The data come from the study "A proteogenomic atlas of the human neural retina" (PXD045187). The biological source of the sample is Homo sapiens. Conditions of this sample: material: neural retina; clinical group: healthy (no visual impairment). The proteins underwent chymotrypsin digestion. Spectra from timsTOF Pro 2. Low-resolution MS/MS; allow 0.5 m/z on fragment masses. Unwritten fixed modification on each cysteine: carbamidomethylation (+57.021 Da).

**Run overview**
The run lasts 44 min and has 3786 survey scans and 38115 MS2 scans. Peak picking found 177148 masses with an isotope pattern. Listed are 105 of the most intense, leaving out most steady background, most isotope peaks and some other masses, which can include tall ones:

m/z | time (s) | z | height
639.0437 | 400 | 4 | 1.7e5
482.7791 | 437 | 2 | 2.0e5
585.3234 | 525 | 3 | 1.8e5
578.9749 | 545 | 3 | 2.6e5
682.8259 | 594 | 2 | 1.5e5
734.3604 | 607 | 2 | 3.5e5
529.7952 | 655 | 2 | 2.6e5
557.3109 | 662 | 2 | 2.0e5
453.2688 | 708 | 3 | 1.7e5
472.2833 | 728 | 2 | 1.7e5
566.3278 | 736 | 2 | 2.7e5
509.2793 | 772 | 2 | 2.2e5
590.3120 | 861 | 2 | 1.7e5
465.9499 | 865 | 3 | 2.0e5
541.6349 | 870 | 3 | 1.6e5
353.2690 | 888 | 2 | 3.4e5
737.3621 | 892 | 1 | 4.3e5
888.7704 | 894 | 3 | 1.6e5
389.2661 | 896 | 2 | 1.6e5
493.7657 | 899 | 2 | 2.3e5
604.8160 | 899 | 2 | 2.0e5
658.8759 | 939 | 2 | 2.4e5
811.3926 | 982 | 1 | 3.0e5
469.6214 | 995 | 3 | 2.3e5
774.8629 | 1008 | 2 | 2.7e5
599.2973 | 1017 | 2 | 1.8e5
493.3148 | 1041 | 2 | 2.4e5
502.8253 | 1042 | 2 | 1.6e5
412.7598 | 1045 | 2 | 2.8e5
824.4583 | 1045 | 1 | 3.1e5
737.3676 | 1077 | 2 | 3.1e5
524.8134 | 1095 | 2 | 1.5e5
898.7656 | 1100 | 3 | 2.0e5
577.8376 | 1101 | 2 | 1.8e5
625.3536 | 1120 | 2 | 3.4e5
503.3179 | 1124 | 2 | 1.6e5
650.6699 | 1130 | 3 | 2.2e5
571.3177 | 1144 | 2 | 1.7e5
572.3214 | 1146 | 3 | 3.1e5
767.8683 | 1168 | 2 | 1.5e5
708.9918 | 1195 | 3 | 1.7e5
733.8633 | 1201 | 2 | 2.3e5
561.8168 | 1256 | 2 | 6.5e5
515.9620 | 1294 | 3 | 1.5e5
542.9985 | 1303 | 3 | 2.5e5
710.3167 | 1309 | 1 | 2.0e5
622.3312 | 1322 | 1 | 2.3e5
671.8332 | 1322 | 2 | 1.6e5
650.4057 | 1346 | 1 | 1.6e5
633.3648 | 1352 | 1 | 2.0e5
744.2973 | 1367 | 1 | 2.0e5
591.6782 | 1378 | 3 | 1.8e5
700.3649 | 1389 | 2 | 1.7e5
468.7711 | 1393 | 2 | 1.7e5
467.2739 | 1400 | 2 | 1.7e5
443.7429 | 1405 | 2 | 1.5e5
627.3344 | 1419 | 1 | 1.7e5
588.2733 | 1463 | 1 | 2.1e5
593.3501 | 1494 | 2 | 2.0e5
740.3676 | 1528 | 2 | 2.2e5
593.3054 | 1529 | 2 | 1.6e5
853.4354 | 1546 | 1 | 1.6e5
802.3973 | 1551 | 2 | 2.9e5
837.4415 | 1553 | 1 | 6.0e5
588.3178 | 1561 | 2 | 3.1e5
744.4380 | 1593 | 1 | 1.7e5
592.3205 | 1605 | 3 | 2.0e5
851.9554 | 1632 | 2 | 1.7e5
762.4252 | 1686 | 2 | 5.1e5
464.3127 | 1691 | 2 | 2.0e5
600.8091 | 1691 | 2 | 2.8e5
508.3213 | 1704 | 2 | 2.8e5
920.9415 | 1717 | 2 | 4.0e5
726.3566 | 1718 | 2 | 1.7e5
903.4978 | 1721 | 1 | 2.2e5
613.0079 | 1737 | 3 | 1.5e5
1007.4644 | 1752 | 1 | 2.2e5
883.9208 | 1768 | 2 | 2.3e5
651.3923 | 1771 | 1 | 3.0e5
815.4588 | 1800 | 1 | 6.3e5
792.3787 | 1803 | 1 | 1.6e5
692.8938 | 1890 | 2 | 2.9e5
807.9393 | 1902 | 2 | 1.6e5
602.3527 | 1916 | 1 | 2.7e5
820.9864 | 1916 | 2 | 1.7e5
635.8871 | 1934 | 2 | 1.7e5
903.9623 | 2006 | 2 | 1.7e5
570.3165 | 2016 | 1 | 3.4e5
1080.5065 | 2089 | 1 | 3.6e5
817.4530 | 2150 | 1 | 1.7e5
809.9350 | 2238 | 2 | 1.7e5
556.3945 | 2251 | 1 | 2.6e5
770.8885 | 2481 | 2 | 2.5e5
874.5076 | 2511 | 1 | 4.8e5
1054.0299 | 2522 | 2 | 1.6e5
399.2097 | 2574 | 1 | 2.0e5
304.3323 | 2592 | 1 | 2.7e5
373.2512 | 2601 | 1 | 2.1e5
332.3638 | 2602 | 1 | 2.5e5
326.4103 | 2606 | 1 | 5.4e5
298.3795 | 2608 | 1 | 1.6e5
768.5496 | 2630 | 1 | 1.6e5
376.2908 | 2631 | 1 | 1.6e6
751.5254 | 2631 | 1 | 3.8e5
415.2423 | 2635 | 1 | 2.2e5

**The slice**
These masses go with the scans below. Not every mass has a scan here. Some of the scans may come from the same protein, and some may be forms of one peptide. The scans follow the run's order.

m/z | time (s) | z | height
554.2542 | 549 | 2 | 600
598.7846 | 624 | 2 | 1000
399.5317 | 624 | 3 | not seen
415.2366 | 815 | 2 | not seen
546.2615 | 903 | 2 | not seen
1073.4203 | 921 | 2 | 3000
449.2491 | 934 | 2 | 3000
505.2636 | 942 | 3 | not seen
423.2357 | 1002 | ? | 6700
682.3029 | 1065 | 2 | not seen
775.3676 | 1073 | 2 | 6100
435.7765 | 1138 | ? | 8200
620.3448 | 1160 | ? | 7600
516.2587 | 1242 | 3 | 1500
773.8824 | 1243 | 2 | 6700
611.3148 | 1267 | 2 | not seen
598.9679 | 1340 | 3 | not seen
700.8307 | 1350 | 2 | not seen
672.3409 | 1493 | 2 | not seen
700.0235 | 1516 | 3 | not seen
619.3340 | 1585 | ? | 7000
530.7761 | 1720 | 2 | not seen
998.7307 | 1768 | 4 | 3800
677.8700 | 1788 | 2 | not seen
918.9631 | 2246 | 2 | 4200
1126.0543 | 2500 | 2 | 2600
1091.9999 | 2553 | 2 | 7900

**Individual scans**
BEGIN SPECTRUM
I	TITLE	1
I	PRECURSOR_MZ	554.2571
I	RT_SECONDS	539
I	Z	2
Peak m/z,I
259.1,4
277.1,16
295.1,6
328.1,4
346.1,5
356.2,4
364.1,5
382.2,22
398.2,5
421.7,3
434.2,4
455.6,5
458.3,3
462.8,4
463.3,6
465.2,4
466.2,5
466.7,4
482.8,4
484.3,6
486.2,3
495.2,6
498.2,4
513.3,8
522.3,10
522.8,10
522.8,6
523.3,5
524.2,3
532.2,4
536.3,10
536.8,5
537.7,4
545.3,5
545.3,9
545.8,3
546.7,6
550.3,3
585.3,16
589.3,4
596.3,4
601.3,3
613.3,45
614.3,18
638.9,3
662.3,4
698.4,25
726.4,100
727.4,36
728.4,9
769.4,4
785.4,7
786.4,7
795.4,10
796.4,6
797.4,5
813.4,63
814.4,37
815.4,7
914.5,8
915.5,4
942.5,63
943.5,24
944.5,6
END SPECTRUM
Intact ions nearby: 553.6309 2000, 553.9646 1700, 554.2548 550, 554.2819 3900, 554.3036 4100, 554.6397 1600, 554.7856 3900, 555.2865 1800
Shortlist:
1. RAQGAEISEM[+15.9949] (prob. 0.99)
Peak labels:
295.1  y2
382.2  y3
495.2  y4
356.2  b3
484.3  b5
613.3  b6
726.4  b7
813.4  b8
942.5  b9
277.1  y2-H2O
364.1  y3-H2O
466.2  b5-H2O
596.3  b6-NH3
795.4  b8-H2O
328.1  a3
585.3  a6
698.4  a7
785.4  a8
914.5  a9
545.3  p-H2O^2+
614.3  b6 iso1
727.4  b7 iso1
814.4  b8 iso1
943.5  b9 iso1

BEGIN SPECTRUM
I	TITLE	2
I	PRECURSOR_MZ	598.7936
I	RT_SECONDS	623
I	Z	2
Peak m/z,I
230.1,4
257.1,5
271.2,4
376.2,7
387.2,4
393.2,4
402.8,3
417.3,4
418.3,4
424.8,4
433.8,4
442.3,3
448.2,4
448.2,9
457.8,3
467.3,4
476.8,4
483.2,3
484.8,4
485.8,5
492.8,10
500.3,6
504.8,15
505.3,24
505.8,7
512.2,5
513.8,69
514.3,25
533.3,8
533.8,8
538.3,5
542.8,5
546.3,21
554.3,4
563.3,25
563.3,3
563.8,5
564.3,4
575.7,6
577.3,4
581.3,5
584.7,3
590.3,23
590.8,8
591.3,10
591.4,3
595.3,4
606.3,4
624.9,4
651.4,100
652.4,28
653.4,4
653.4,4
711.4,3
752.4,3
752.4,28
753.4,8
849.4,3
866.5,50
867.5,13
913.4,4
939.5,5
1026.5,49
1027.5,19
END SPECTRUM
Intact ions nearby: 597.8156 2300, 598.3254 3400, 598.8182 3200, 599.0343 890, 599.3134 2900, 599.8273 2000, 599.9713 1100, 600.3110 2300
Shortlist:
1. AVCNTPHERL (prob. 0.99)
Peak labels:
554.3  y4
651.4  y5
752.4  y6
866.5  y7
433.8  y7^2+
1026.5  y8
513.8  y8^2+
563.3  y9^2+
546.3  b5
533.3  b9^2+
271.2  y2-NH3
849.4  y7-NH3
504.8  y8-H2O^2+
652.4  y5 iso1
753.4  y6 iso1
867.5  y7 iso1
1027.5  y8 iso1

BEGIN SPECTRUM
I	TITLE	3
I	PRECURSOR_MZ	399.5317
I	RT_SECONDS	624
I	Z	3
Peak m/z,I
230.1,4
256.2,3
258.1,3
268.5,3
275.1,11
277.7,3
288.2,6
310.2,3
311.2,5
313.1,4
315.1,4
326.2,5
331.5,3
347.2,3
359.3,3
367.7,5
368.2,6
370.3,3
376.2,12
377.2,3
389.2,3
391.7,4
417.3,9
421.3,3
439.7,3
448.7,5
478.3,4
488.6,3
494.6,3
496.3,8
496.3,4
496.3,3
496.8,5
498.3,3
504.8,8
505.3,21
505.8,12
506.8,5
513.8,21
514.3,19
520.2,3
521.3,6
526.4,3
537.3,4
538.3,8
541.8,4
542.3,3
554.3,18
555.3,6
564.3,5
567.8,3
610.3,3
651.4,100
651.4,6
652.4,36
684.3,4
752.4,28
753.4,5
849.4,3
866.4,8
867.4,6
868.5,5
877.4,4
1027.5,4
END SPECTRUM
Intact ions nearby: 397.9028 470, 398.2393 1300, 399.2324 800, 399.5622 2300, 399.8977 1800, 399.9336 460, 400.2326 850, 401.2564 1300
Same neutral mass as scan 2, in a different charge state and at about the same time. Shared peaks include that scan's y4, y5, y6, y7 and y8^2+.
Shortlist:
1. AVCNTPHERL (prob. 0.99)
Peak labels:
288.2  y2
417.3  y3
554.3  y4
651.4  y5
326.2  y5^2+
752.4  y6
866.4  y7
513.8  y8^2+
376.2  y9^3+
537.3  y4-NH3
504.8  y8-H2O^2+
555.3  y4 iso1
753.4  y6 iso1

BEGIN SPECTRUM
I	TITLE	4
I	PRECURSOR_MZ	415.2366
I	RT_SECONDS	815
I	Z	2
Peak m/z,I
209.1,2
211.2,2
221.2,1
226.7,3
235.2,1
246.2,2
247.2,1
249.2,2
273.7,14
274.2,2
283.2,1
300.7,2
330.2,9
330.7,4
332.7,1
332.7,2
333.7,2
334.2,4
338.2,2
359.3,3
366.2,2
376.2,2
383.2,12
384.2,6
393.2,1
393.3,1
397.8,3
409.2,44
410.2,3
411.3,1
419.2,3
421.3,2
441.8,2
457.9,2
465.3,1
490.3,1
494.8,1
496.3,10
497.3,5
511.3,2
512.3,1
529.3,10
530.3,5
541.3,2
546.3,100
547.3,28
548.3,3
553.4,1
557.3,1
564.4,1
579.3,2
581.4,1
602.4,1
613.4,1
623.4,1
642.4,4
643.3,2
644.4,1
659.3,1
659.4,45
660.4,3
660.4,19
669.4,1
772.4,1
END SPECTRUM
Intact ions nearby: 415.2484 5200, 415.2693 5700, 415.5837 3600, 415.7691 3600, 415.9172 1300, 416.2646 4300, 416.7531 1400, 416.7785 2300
Shortlist:
1. GLIHARY (prob. 0.99)
Peak labels:
338.2  y2
409.2  y3
546.3  y4
273.7  y4^2+
659.4  y5
330.2  y5^2+
421.3  b4
529.3  y4-NH3
642.4  y5-NH3
410.2  y3 iso1
547.3  y4 iso1
660.4  y5 iso1

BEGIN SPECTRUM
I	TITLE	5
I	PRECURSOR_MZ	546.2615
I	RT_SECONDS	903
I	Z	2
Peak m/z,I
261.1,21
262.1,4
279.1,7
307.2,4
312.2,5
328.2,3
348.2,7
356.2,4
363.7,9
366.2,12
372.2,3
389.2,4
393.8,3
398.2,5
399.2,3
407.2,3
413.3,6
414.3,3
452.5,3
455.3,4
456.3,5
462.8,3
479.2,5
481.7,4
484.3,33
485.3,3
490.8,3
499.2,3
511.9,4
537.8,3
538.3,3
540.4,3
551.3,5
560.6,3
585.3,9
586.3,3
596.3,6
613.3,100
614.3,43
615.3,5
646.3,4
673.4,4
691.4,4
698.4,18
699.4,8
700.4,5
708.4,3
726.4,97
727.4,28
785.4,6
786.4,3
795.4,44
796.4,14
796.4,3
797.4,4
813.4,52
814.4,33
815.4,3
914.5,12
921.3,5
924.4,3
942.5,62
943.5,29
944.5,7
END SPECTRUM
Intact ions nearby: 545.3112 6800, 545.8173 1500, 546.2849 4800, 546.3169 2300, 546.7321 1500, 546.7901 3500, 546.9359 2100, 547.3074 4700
Relative to scan 1, this peptide measures about 15.99 Da lighter. The peaks in common include that scan's b3, b5, b6, b7, b8 and b9. Shifted by that mass: scan 1's y2 to 279.1, y3 to 366.2, y4 to 479.2.
Shortlist:
1. RAQGAEISEM (prob. 0.99)
Peak labels:
279.1  y2
366.2  y3
479.2  y4
356.2  b3
413.3  b4
484.3  b5
613.3  b6
726.4  b7
363.7  b7^2+
813.4  b8
942.5  b9
261.1  y2-H2O
348.2  y3-H2O
596.3  b6-NH3
708.4  b7-H2O
795.4  b8-H2O
924.4  b9-H2O
328.2  a3
456.3  a5
585.3  a6
698.4  a7
785.4  a8
914.5  a9
485.3  b5 iso1
614.3  b6 iso1
727.4  b7 iso1
814.4  b8 iso1
943.5  b9 iso1

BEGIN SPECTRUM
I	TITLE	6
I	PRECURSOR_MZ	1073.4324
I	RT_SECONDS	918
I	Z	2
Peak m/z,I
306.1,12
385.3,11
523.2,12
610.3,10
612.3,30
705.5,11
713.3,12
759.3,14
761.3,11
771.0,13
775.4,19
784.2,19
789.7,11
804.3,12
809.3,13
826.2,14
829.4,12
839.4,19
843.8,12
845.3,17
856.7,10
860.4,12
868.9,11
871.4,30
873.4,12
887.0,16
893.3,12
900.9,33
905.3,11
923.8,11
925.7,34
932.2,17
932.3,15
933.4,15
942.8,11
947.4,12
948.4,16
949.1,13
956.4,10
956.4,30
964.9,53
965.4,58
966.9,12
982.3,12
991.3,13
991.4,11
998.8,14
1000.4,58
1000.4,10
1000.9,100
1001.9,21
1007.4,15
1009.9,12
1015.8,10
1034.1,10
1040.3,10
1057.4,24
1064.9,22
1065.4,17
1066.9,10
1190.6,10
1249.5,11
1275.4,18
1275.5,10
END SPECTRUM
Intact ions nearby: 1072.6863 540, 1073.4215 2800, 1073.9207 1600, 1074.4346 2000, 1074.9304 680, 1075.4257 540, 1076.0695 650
Shortlist:
1. GHGSTGDTGCTDEPNEALEAQ (prob. 0.90)
Peak labels:
871.4  y8
1000.4  y9
612.3  b7
713.3  b8
1275.4  b13
965.4  b19^2+
1000.9  b20^2+

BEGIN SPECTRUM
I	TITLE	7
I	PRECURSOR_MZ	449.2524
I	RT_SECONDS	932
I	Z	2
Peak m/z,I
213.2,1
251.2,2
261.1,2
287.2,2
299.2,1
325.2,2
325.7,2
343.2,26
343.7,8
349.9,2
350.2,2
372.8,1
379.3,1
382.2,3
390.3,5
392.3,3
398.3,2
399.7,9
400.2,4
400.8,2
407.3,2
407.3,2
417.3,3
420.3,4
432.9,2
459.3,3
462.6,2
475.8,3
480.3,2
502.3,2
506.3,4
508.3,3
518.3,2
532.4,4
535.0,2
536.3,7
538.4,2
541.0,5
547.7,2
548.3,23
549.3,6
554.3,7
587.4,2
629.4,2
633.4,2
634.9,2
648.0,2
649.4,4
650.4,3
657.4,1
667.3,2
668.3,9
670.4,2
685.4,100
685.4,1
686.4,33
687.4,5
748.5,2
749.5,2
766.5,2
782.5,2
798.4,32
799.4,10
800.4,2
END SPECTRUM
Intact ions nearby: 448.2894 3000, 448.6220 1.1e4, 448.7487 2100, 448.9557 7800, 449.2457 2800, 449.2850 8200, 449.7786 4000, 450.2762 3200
Shortlist:
1. VLHRLEM (prob. 0.99)
Peak labels:
392.3  y3
548.3  y4
685.4  y5
343.2  y5^2+
798.4  y6
399.7  y6^2+
506.3  b4
748.5  b6
668.3  y5-NH3
549.3  y4 iso1
799.4  y6 iso1

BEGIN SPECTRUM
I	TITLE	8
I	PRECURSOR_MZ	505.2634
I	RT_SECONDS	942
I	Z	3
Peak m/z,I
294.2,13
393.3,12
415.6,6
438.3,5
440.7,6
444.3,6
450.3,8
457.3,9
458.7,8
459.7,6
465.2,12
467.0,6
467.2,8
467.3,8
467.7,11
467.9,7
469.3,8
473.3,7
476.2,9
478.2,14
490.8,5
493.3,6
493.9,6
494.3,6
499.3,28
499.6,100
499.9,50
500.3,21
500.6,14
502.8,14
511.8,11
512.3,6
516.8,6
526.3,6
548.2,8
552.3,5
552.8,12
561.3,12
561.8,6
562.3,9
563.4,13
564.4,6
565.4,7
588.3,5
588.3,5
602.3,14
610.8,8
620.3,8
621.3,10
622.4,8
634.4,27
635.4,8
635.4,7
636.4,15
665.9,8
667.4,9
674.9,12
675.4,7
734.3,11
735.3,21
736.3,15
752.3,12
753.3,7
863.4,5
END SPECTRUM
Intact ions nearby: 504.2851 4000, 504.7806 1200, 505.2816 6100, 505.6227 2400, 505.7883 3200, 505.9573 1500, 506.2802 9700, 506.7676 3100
Shortlist:
1. QNHDAADKAAVVKF (prob. 0.99)
Peak labels:
294.2  y2
393.3  y3
563.4  y5
634.4  y6
636.4  y12^2+
752.3  b7
440.7  b8^2+
476.2  b9^2+
511.8  b10^2+
561.3  b11^2+
610.8  b12^2+
674.9  b13^2+
478.2  b4-NH3
548.2  b5-H2O
620.3  b6-NH3
734.3  b7-H2O
863.4  b8-NH3
502.8  b10-H2O^2+
665.9  b13-H2O^2+
467.3  b9-H2O^2+ or a4
499.6  p-H2O^3+
564.4  y5 iso1
635.4  y6 iso1
753.3  b7 iso1

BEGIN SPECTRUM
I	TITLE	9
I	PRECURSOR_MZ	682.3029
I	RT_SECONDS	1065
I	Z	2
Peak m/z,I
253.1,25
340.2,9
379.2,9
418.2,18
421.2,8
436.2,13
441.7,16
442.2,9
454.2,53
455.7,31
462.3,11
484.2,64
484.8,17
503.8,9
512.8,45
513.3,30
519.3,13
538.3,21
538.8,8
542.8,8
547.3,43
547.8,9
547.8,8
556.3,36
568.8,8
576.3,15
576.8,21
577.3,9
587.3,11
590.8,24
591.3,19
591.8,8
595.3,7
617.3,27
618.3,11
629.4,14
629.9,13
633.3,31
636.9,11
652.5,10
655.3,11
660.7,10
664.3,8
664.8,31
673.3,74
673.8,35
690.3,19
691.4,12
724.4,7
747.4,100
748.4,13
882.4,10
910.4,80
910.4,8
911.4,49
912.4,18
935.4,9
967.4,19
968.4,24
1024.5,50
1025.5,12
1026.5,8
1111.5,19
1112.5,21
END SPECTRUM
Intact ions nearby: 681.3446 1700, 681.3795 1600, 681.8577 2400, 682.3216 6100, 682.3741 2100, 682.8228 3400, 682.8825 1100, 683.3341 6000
Shortlist:
1. R[+28.0313]GGYGGGGGYGGSSF (prob. 0.85)
2. something unlisted (prob. 0.15)
Peak labels:
253.1  y2
340.2  y3
454.2  y5
617.3  y6
462.3  b4
519.3  b5
576.3  b6
633.3  b7
690.3  b8
747.4  b9
910.4  b10
455.7  b10^2+
967.4  b11
484.2  b11^2+
1024.5  b12
512.8  b12^2+
1111.5  b13
556.3  b13^2+
379.2  y4-H2O
436.2  y5-H2O
882.4  a10
673.3  p-H2O^2+
618.3  y6 iso1
748.4  b9 iso1
1025.5  b12 iso1

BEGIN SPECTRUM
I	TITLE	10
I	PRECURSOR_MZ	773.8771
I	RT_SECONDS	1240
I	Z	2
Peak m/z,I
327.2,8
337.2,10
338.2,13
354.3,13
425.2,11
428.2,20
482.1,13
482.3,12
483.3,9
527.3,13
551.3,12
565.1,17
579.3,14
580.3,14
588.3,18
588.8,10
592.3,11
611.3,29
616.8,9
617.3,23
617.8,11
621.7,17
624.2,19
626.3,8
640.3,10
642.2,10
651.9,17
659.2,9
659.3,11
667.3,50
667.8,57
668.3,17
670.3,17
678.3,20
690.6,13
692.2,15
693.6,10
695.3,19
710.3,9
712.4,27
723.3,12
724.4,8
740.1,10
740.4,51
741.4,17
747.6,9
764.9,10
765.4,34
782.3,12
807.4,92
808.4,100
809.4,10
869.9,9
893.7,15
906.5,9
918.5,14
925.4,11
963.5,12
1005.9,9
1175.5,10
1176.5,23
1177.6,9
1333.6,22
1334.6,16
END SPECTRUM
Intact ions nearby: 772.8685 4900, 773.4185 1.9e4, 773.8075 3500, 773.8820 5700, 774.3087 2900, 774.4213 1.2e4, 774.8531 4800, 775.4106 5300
Shortlist:
1. NVTGPDGVPVEGSRY (prob. 0.99)
Peak labels:
338.2  y2
425.2  y3
482.1  y4
611.3  y5
710.3  y6
807.4  y7
906.5  y8
963.5  y9
1175.5  y11
588.3  y11^2+
616.8  y12^2+
1333.6  y13
667.3  y13^2+
740.4  b8
354.3  b4-H2O
624.2  b7-NH3
723.3  b8-NH3
918.5  b10-H2O
764.9  p-H2O^2+
741.4  b8 iso1
1334.6  y13 iso1

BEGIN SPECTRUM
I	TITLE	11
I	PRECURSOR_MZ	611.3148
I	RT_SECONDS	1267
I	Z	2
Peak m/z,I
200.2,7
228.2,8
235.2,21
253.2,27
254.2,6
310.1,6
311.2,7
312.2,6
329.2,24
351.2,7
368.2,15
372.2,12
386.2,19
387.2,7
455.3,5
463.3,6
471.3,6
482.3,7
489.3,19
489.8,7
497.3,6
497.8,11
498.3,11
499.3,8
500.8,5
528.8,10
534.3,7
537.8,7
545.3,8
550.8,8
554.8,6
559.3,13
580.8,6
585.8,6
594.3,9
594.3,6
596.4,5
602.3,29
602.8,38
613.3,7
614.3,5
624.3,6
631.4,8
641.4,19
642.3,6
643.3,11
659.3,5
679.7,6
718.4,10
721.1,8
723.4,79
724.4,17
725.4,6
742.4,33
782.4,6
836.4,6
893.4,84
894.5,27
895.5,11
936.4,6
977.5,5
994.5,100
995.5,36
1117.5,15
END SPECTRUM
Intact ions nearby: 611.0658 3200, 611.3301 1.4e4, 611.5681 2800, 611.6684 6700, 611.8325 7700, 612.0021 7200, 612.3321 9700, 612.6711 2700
Shortlist:
1. NLTGLNEQVPH (prob. 0.99)
Peak labels:
253.2  y2
723.4  y6
836.4  y7
893.4  y8
994.5  y9
497.8  y9^2+
228.2  b2
329.2  b3
386.2  b4
499.3  b5
613.3  b6
742.4  b7
235.2  y2-H2O
463.3  y4-NH3
977.5  y9-NH3
311.2  b3-H2O
368.2  b4-H2O
482.3  b5-NH3
596.4  b6-NH3
200.2  a2
471.3  a5
602.3  p-H2O^2+
387.2  b4 iso1
894.5  y8 iso1
995.5  y9 iso1

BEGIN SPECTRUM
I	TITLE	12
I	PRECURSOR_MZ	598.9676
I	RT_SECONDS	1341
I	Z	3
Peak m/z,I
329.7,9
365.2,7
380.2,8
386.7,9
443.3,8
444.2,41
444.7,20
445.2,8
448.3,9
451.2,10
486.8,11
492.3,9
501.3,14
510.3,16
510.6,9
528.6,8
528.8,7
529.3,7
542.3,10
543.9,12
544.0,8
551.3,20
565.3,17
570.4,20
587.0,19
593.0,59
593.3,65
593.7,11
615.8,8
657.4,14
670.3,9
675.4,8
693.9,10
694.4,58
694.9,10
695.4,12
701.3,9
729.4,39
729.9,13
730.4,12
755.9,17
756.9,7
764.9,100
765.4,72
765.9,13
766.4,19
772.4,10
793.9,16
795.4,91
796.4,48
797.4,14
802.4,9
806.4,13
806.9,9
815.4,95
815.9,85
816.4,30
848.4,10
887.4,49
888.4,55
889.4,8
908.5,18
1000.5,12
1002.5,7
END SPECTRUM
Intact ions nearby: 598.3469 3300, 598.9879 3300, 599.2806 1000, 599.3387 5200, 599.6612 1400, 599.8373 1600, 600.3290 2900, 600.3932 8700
Shortlist:
1. VSRQVSDDLTERAATF (prob. 0.99)
Peak labels:
565.3  y5
694.4  y6
795.4  y7
908.5  y8
848.4  y15^2+
570.4  b5
657.4  b6
772.4  b7
386.7  b7^2+
887.4  b8
444.2  b8^2+
1000.5  b9
551.3  b10^2+
615.8  b11^2+
693.9  b12^2+
729.4  b13^2+
764.9  b14^2+
815.4  b15^2+
443.3  a4
593.3  p-H2O^3+
796.4  y7 iso1

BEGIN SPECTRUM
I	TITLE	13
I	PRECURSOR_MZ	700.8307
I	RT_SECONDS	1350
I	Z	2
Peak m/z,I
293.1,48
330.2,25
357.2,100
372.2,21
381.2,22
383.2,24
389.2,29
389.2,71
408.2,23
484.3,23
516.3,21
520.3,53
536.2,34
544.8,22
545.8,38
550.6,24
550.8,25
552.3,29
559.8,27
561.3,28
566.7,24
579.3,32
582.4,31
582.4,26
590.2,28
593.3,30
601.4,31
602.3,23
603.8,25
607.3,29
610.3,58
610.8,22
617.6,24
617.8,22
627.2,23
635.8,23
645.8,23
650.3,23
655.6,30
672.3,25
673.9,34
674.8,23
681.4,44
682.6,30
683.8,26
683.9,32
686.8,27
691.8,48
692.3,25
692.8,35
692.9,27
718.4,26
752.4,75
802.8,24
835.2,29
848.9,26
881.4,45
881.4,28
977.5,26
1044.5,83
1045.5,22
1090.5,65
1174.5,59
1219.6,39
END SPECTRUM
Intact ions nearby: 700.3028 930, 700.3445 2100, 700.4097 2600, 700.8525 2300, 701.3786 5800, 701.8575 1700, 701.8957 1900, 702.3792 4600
Shortlist:
1. LNEYEAEKIEY (prob. 0.99)
Peak labels:
552.3  y4
681.4  y5
752.4  y6
881.4  y7
1044.5  y8
357.2  b3
520.3  b4
977.5  b8
1090.5  b9
545.8  b9^2+
1219.6  b10
610.3  b10^2+
691.8  p-H2O^2+
1045.5  y8 iso1

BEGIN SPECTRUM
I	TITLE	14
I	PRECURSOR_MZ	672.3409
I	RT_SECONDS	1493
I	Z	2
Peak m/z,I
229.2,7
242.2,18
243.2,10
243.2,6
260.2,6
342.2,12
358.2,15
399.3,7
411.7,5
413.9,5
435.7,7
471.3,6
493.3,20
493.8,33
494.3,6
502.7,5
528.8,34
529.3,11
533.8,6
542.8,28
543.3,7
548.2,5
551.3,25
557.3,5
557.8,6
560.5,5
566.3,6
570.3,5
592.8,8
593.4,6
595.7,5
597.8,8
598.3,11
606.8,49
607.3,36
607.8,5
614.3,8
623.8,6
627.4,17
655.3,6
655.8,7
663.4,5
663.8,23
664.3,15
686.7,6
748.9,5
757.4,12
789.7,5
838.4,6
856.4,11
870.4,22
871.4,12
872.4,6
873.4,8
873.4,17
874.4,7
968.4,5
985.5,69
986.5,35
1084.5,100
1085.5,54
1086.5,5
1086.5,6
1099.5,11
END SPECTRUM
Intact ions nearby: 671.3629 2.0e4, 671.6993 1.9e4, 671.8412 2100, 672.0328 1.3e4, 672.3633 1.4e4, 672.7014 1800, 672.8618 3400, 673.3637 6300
Shortlist:
1. IDELRNEDVQL (prob. 0.99)
Peak labels:
260.2  y2
873.4  y7
493.8  y8^2+
229.2  b2
358.2  b3
471.3  b4
627.4  b5
870.4  b7
985.5  b8
493.3  b8^2+
1084.5  b9
542.8  b9^2+
242.2  y2-H2O
342.2  y3-NH3
856.4  y7-NH3
606.8  b10^2+ or y10-H2O^2+
663.4  p-H2O^2+
871.4  b7 iso1
874.4  y7 iso1
1085.5  b9 iso1

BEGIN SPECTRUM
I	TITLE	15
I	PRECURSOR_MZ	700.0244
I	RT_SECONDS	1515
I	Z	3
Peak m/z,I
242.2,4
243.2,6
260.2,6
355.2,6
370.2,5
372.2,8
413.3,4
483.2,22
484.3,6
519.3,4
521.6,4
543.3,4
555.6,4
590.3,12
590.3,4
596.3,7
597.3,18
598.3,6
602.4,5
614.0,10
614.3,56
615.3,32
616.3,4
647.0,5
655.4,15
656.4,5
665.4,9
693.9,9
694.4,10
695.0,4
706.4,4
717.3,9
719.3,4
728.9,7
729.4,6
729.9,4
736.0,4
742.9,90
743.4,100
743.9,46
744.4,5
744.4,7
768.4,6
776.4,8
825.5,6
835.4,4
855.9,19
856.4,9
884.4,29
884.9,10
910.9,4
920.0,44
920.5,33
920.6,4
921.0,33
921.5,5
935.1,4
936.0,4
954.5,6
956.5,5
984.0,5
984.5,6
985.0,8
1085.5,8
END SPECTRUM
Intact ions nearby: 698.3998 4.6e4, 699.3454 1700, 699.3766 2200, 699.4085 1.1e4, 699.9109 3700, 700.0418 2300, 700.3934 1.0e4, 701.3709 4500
Shortlist:
1. RIQAGEIGEMKDGVPEGAQL (prob. 0.99)
Peak labels:
260.2  y2
614.3  y6
655.4  b6
768.4  b7
825.5  b8
413.3  b8^2+
954.5  b9
1085.5  b10
543.3  b10^2+
742.9  b14^2+
855.9  b16^2+
884.4  b17^2+
590.3  b17^3+
920.0  b18^2+
614.0  b18^3+
984.0  b19^2+
243.2  y2-NH3
596.3  y6-H2O
597.3  y6-NH3
694.4  p-H2O^3+
656.4  b6 iso1

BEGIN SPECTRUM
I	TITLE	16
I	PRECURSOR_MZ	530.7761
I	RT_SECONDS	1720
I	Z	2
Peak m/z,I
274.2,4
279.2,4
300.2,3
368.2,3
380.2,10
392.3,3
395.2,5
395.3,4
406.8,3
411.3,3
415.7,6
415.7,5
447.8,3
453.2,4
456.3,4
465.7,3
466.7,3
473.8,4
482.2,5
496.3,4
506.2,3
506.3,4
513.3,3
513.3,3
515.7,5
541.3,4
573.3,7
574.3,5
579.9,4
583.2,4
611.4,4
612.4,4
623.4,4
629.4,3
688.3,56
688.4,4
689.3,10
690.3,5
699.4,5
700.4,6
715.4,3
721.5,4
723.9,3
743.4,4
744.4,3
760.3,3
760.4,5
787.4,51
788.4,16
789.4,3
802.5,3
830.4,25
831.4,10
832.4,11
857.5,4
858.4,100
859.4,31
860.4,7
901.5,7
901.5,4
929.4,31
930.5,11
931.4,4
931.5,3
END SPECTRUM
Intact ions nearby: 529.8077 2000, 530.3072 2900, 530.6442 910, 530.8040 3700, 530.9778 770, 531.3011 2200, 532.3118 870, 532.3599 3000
Shortlist:
1. MAASAARGAAAL (prob. 0.85)
2. something unlisted (prob. 0.15)
Peak labels:
629.4  y7
700.4  y8
787.4  y9
858.4  y10
929.4  y11
541.3  y6-NH3
699.4  b8-NH3
688.3  a8
830.4  a10
901.5  a11
788.4  y9 iso1
859.4  y10 iso1
930.5  y11 iso1

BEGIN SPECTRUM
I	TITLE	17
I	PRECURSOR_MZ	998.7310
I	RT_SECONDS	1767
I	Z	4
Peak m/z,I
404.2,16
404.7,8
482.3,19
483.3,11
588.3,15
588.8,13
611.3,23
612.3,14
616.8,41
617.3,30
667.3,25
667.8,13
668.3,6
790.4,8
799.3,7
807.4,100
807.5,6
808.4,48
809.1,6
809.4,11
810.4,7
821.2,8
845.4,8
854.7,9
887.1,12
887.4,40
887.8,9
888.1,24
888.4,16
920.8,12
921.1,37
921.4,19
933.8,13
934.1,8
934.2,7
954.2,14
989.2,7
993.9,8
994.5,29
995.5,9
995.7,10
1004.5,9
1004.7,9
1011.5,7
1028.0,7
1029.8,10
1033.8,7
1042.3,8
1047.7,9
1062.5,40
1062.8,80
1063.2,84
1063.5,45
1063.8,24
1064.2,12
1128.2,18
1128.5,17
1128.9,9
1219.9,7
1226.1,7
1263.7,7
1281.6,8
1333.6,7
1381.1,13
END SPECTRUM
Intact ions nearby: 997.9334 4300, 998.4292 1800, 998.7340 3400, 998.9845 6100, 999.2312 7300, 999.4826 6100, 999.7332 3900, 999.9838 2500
Relative to scan 10, this peptide measures about 2445.16 Da heavier. Recurring here: scan 10's y4, y5, y7, y11^2+, y12^2+ and y13.
Shortlist:
1. LRSVGDGETVEFDVVEGEKGAEAANVTGPDGVPVEGSRY (prob. 0.60)
2. something unlisted (prob. 0.40)
Peak labels:
482.3  y4
611.3  y5
807.4  y7
404.2  y7^2+
588.3  y11^2+
616.8  y12^2+
1333.6  y13
1381.1  b27^2+
921.1  b27^3+
1029.8  b31^3+
1062.8  b32^3+
1128.2  b34^3+
790.4  y7-NH3
667.3  b7-H2O or y13^2+
887.4  b26^3+ or a9
994.5  p-H2O^4+

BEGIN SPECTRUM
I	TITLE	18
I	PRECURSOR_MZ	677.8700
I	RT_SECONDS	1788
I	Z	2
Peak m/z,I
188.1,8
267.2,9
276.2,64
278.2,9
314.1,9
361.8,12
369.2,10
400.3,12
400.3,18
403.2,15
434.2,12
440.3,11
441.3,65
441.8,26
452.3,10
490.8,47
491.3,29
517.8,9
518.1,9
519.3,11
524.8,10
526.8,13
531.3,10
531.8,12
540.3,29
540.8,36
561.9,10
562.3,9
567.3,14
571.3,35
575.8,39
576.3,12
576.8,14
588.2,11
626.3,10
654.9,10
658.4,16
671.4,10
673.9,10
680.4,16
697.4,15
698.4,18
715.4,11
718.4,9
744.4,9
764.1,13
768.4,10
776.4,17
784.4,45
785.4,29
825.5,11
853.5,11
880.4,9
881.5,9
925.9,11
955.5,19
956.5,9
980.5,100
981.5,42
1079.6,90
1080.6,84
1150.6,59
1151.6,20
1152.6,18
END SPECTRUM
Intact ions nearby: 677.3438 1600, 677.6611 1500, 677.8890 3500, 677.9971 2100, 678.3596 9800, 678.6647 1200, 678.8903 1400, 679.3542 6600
Shortlist:
1. KALSPAESPVVAW (prob. 0.99)
Peak labels:
276.2  y2
571.3  y5
658.4  y6
955.5  y9
400.3  b4
697.4  b7
784.4  b8
881.5  b9
441.3  b9^2+
980.5  b10
490.8  b10^2+
1079.6  b11
1150.6  b12
575.8  b12^2+
680.4  b7-NH3
853.5  a9
540.3  a6 or b11^2+
785.4  b8 iso1
956.5  y9 iso1
981.5  b10 iso1
1151.6  b12 iso1

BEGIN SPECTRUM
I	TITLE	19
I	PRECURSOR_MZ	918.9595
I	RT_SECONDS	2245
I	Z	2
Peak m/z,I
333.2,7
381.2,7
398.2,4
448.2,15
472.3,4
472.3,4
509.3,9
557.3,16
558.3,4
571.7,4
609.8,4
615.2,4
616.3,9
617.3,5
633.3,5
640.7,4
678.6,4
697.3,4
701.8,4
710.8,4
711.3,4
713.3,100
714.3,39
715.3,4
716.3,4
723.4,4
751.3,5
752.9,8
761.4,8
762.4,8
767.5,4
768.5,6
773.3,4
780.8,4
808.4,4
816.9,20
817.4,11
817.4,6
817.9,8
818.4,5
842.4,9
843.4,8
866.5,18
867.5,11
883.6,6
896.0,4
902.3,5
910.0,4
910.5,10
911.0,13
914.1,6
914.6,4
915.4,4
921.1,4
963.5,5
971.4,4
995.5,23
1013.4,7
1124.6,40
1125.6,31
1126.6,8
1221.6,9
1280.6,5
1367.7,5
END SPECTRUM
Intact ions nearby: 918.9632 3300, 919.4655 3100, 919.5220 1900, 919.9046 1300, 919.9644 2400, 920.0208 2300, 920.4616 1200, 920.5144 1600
Shortlist:
1. KLWEPLVEEPPADQW (prob. 0.99)
Peak labels:
333.2  y2
448.2  y3
616.3  y5
713.3  y6
842.4  y7
971.4  y8
1280.6  y11
557.3  b4
767.5  b6
866.5  b7
995.5  b8
1124.6  b9
1221.6  b10
816.9  b14^2+
910.0  p-H2O^2+
558.3  b4 iso1
714.3  y6 iso1
867.5  b7 iso1
1125.6  b9 iso1

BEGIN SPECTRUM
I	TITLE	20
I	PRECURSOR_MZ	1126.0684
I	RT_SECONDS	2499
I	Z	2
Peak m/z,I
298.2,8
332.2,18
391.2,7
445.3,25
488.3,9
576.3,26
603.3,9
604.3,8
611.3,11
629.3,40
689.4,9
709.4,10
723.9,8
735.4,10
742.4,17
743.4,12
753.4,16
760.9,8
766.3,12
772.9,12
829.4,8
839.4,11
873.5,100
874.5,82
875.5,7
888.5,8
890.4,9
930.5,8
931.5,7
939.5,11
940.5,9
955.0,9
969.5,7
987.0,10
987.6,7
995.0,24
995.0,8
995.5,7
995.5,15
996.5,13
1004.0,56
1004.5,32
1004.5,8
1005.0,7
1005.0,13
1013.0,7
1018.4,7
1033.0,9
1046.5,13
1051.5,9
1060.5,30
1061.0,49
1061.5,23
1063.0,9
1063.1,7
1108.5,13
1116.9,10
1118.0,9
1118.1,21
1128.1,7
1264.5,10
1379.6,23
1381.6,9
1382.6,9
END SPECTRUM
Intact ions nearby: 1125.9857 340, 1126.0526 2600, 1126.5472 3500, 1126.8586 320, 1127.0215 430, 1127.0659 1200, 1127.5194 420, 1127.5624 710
Shortlist:
1. TSIGEDYDERVLPSITTEIL (prob. 0.99)
Peak labels:
576.3  y5
689.4  y6
873.5  y8
488.3  b5
603.3  b6
766.3  b7
1004.0  b18^2+
1061.0  b19^2+
969.5  y9-NH3
1116.9  p-H2O^2+

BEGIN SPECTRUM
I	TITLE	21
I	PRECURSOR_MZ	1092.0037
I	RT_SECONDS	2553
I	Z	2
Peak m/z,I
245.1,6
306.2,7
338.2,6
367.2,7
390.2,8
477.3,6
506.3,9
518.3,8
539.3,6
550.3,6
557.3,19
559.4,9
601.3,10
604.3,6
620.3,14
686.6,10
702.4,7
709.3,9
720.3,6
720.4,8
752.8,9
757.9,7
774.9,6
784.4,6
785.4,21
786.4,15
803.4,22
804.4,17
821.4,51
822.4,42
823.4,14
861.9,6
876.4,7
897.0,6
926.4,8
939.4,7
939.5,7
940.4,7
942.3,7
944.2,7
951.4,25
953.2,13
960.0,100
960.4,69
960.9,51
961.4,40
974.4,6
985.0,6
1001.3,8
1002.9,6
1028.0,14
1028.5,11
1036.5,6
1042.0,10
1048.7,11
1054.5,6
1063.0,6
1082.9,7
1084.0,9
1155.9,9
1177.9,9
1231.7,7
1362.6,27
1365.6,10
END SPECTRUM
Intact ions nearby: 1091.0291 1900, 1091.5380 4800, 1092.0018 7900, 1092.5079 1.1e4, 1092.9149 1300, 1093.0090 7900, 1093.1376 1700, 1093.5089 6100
Shortlist: unidentified

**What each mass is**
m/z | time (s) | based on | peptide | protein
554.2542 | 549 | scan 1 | RAQGAEISEM[+15.9949] | CNGB1
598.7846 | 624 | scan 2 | AVCNTPHERL | NDUFA5
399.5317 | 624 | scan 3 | AVCNTPHERL | NDUFA5
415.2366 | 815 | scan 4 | GLIHARY | CSNK2B
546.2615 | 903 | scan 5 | RAQGAEISEM | CNGB1
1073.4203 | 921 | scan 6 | GHGSTGDTGCTDEPNEALEAQ | CNGB1
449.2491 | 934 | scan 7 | VLHRLEM | CNGB1
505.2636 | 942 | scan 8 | QNHDAADKAAVVKF | HNRNPA0
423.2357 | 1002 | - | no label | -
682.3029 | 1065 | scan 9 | R[+28.0313]GGYGGGGGYGGSSF | HNRNPA0
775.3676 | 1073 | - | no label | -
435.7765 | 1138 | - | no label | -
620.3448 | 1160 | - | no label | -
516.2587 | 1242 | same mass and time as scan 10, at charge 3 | NVTGPDGVPVEGSRY | YBX3
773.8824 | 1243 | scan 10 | NVTGPDGVPVEGSRY | YBX3
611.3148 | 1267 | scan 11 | NLTGLNEQVPH | CSNK2B
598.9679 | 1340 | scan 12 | VSRQVSDDLTERAATF | PHB1
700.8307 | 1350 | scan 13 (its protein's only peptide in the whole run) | LNEYEAEKIEY | SMARCE1 (rests on one peptide)
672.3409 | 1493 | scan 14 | IDELRNEDVQL | PPP2R1A (or a close relative)
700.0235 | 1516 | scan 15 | RIQAGEIGEMKDGVPEGAQL | YBX3
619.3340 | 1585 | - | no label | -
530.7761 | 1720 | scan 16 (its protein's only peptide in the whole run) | MAASAARGAAAL | SLIRP (rests on one peptide)
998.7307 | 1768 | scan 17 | LRSVGDGETVEFDVVEGEKGAEAANVTGPDGVPVEGSRY (uncertain) | YBX3, if the peptide is right
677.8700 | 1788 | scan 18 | KALSPAESPVVAW | CNGB1
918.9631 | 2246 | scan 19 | KLWEPLVEEPPADQW | NDUFA5
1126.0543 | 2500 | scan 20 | TSIGEDYDERVLPSITTEIL | PHB1
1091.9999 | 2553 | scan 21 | no label | -

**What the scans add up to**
- Scans 1, 5, 6, 7 and 18: 4 peptides of Cyclic nucleotide-gated channel beta-1 (CNGB1, Q14028). These scans cover residues 86-95, 130-150, 259-265 and 526-538 of its 1251 residues.
- Scans 2, 3 and 19: 2 peptides of NADH dehydrogenase [ubiquinone] 1 alpha subcomplex subunit 5 (NDUFA5, Q16718). These scans cover residues 15-24 and 98-112 of its 116 residues.
- Scans 4 and 11: 2 peptides of Casein kinase II subunit beta (CSNK2B, P67870). These scans cover residues 35-45 and 81-87 of its 215 residues.
- Scans 8 and 9: 2 peptides of Heterogeneous nuclear ribonucleoprotein A0 (HNRNPA0, Q13151). These scans cover residues 147-160 and 291-305 of its 305 residues.
- Scans 10 and 15: 2 peptides of Y-box-binding protein 3 (YBX3, P16989). These scans cover residues 156-170 and 258-277 of its 372 residues. Scan 17 may belong here too.
- Scans 12 and 20: 2 peptides of Prohibitin 1 (PHB1, P35232). These scans cover residues 108-127 and 146-161 of its 272 residues.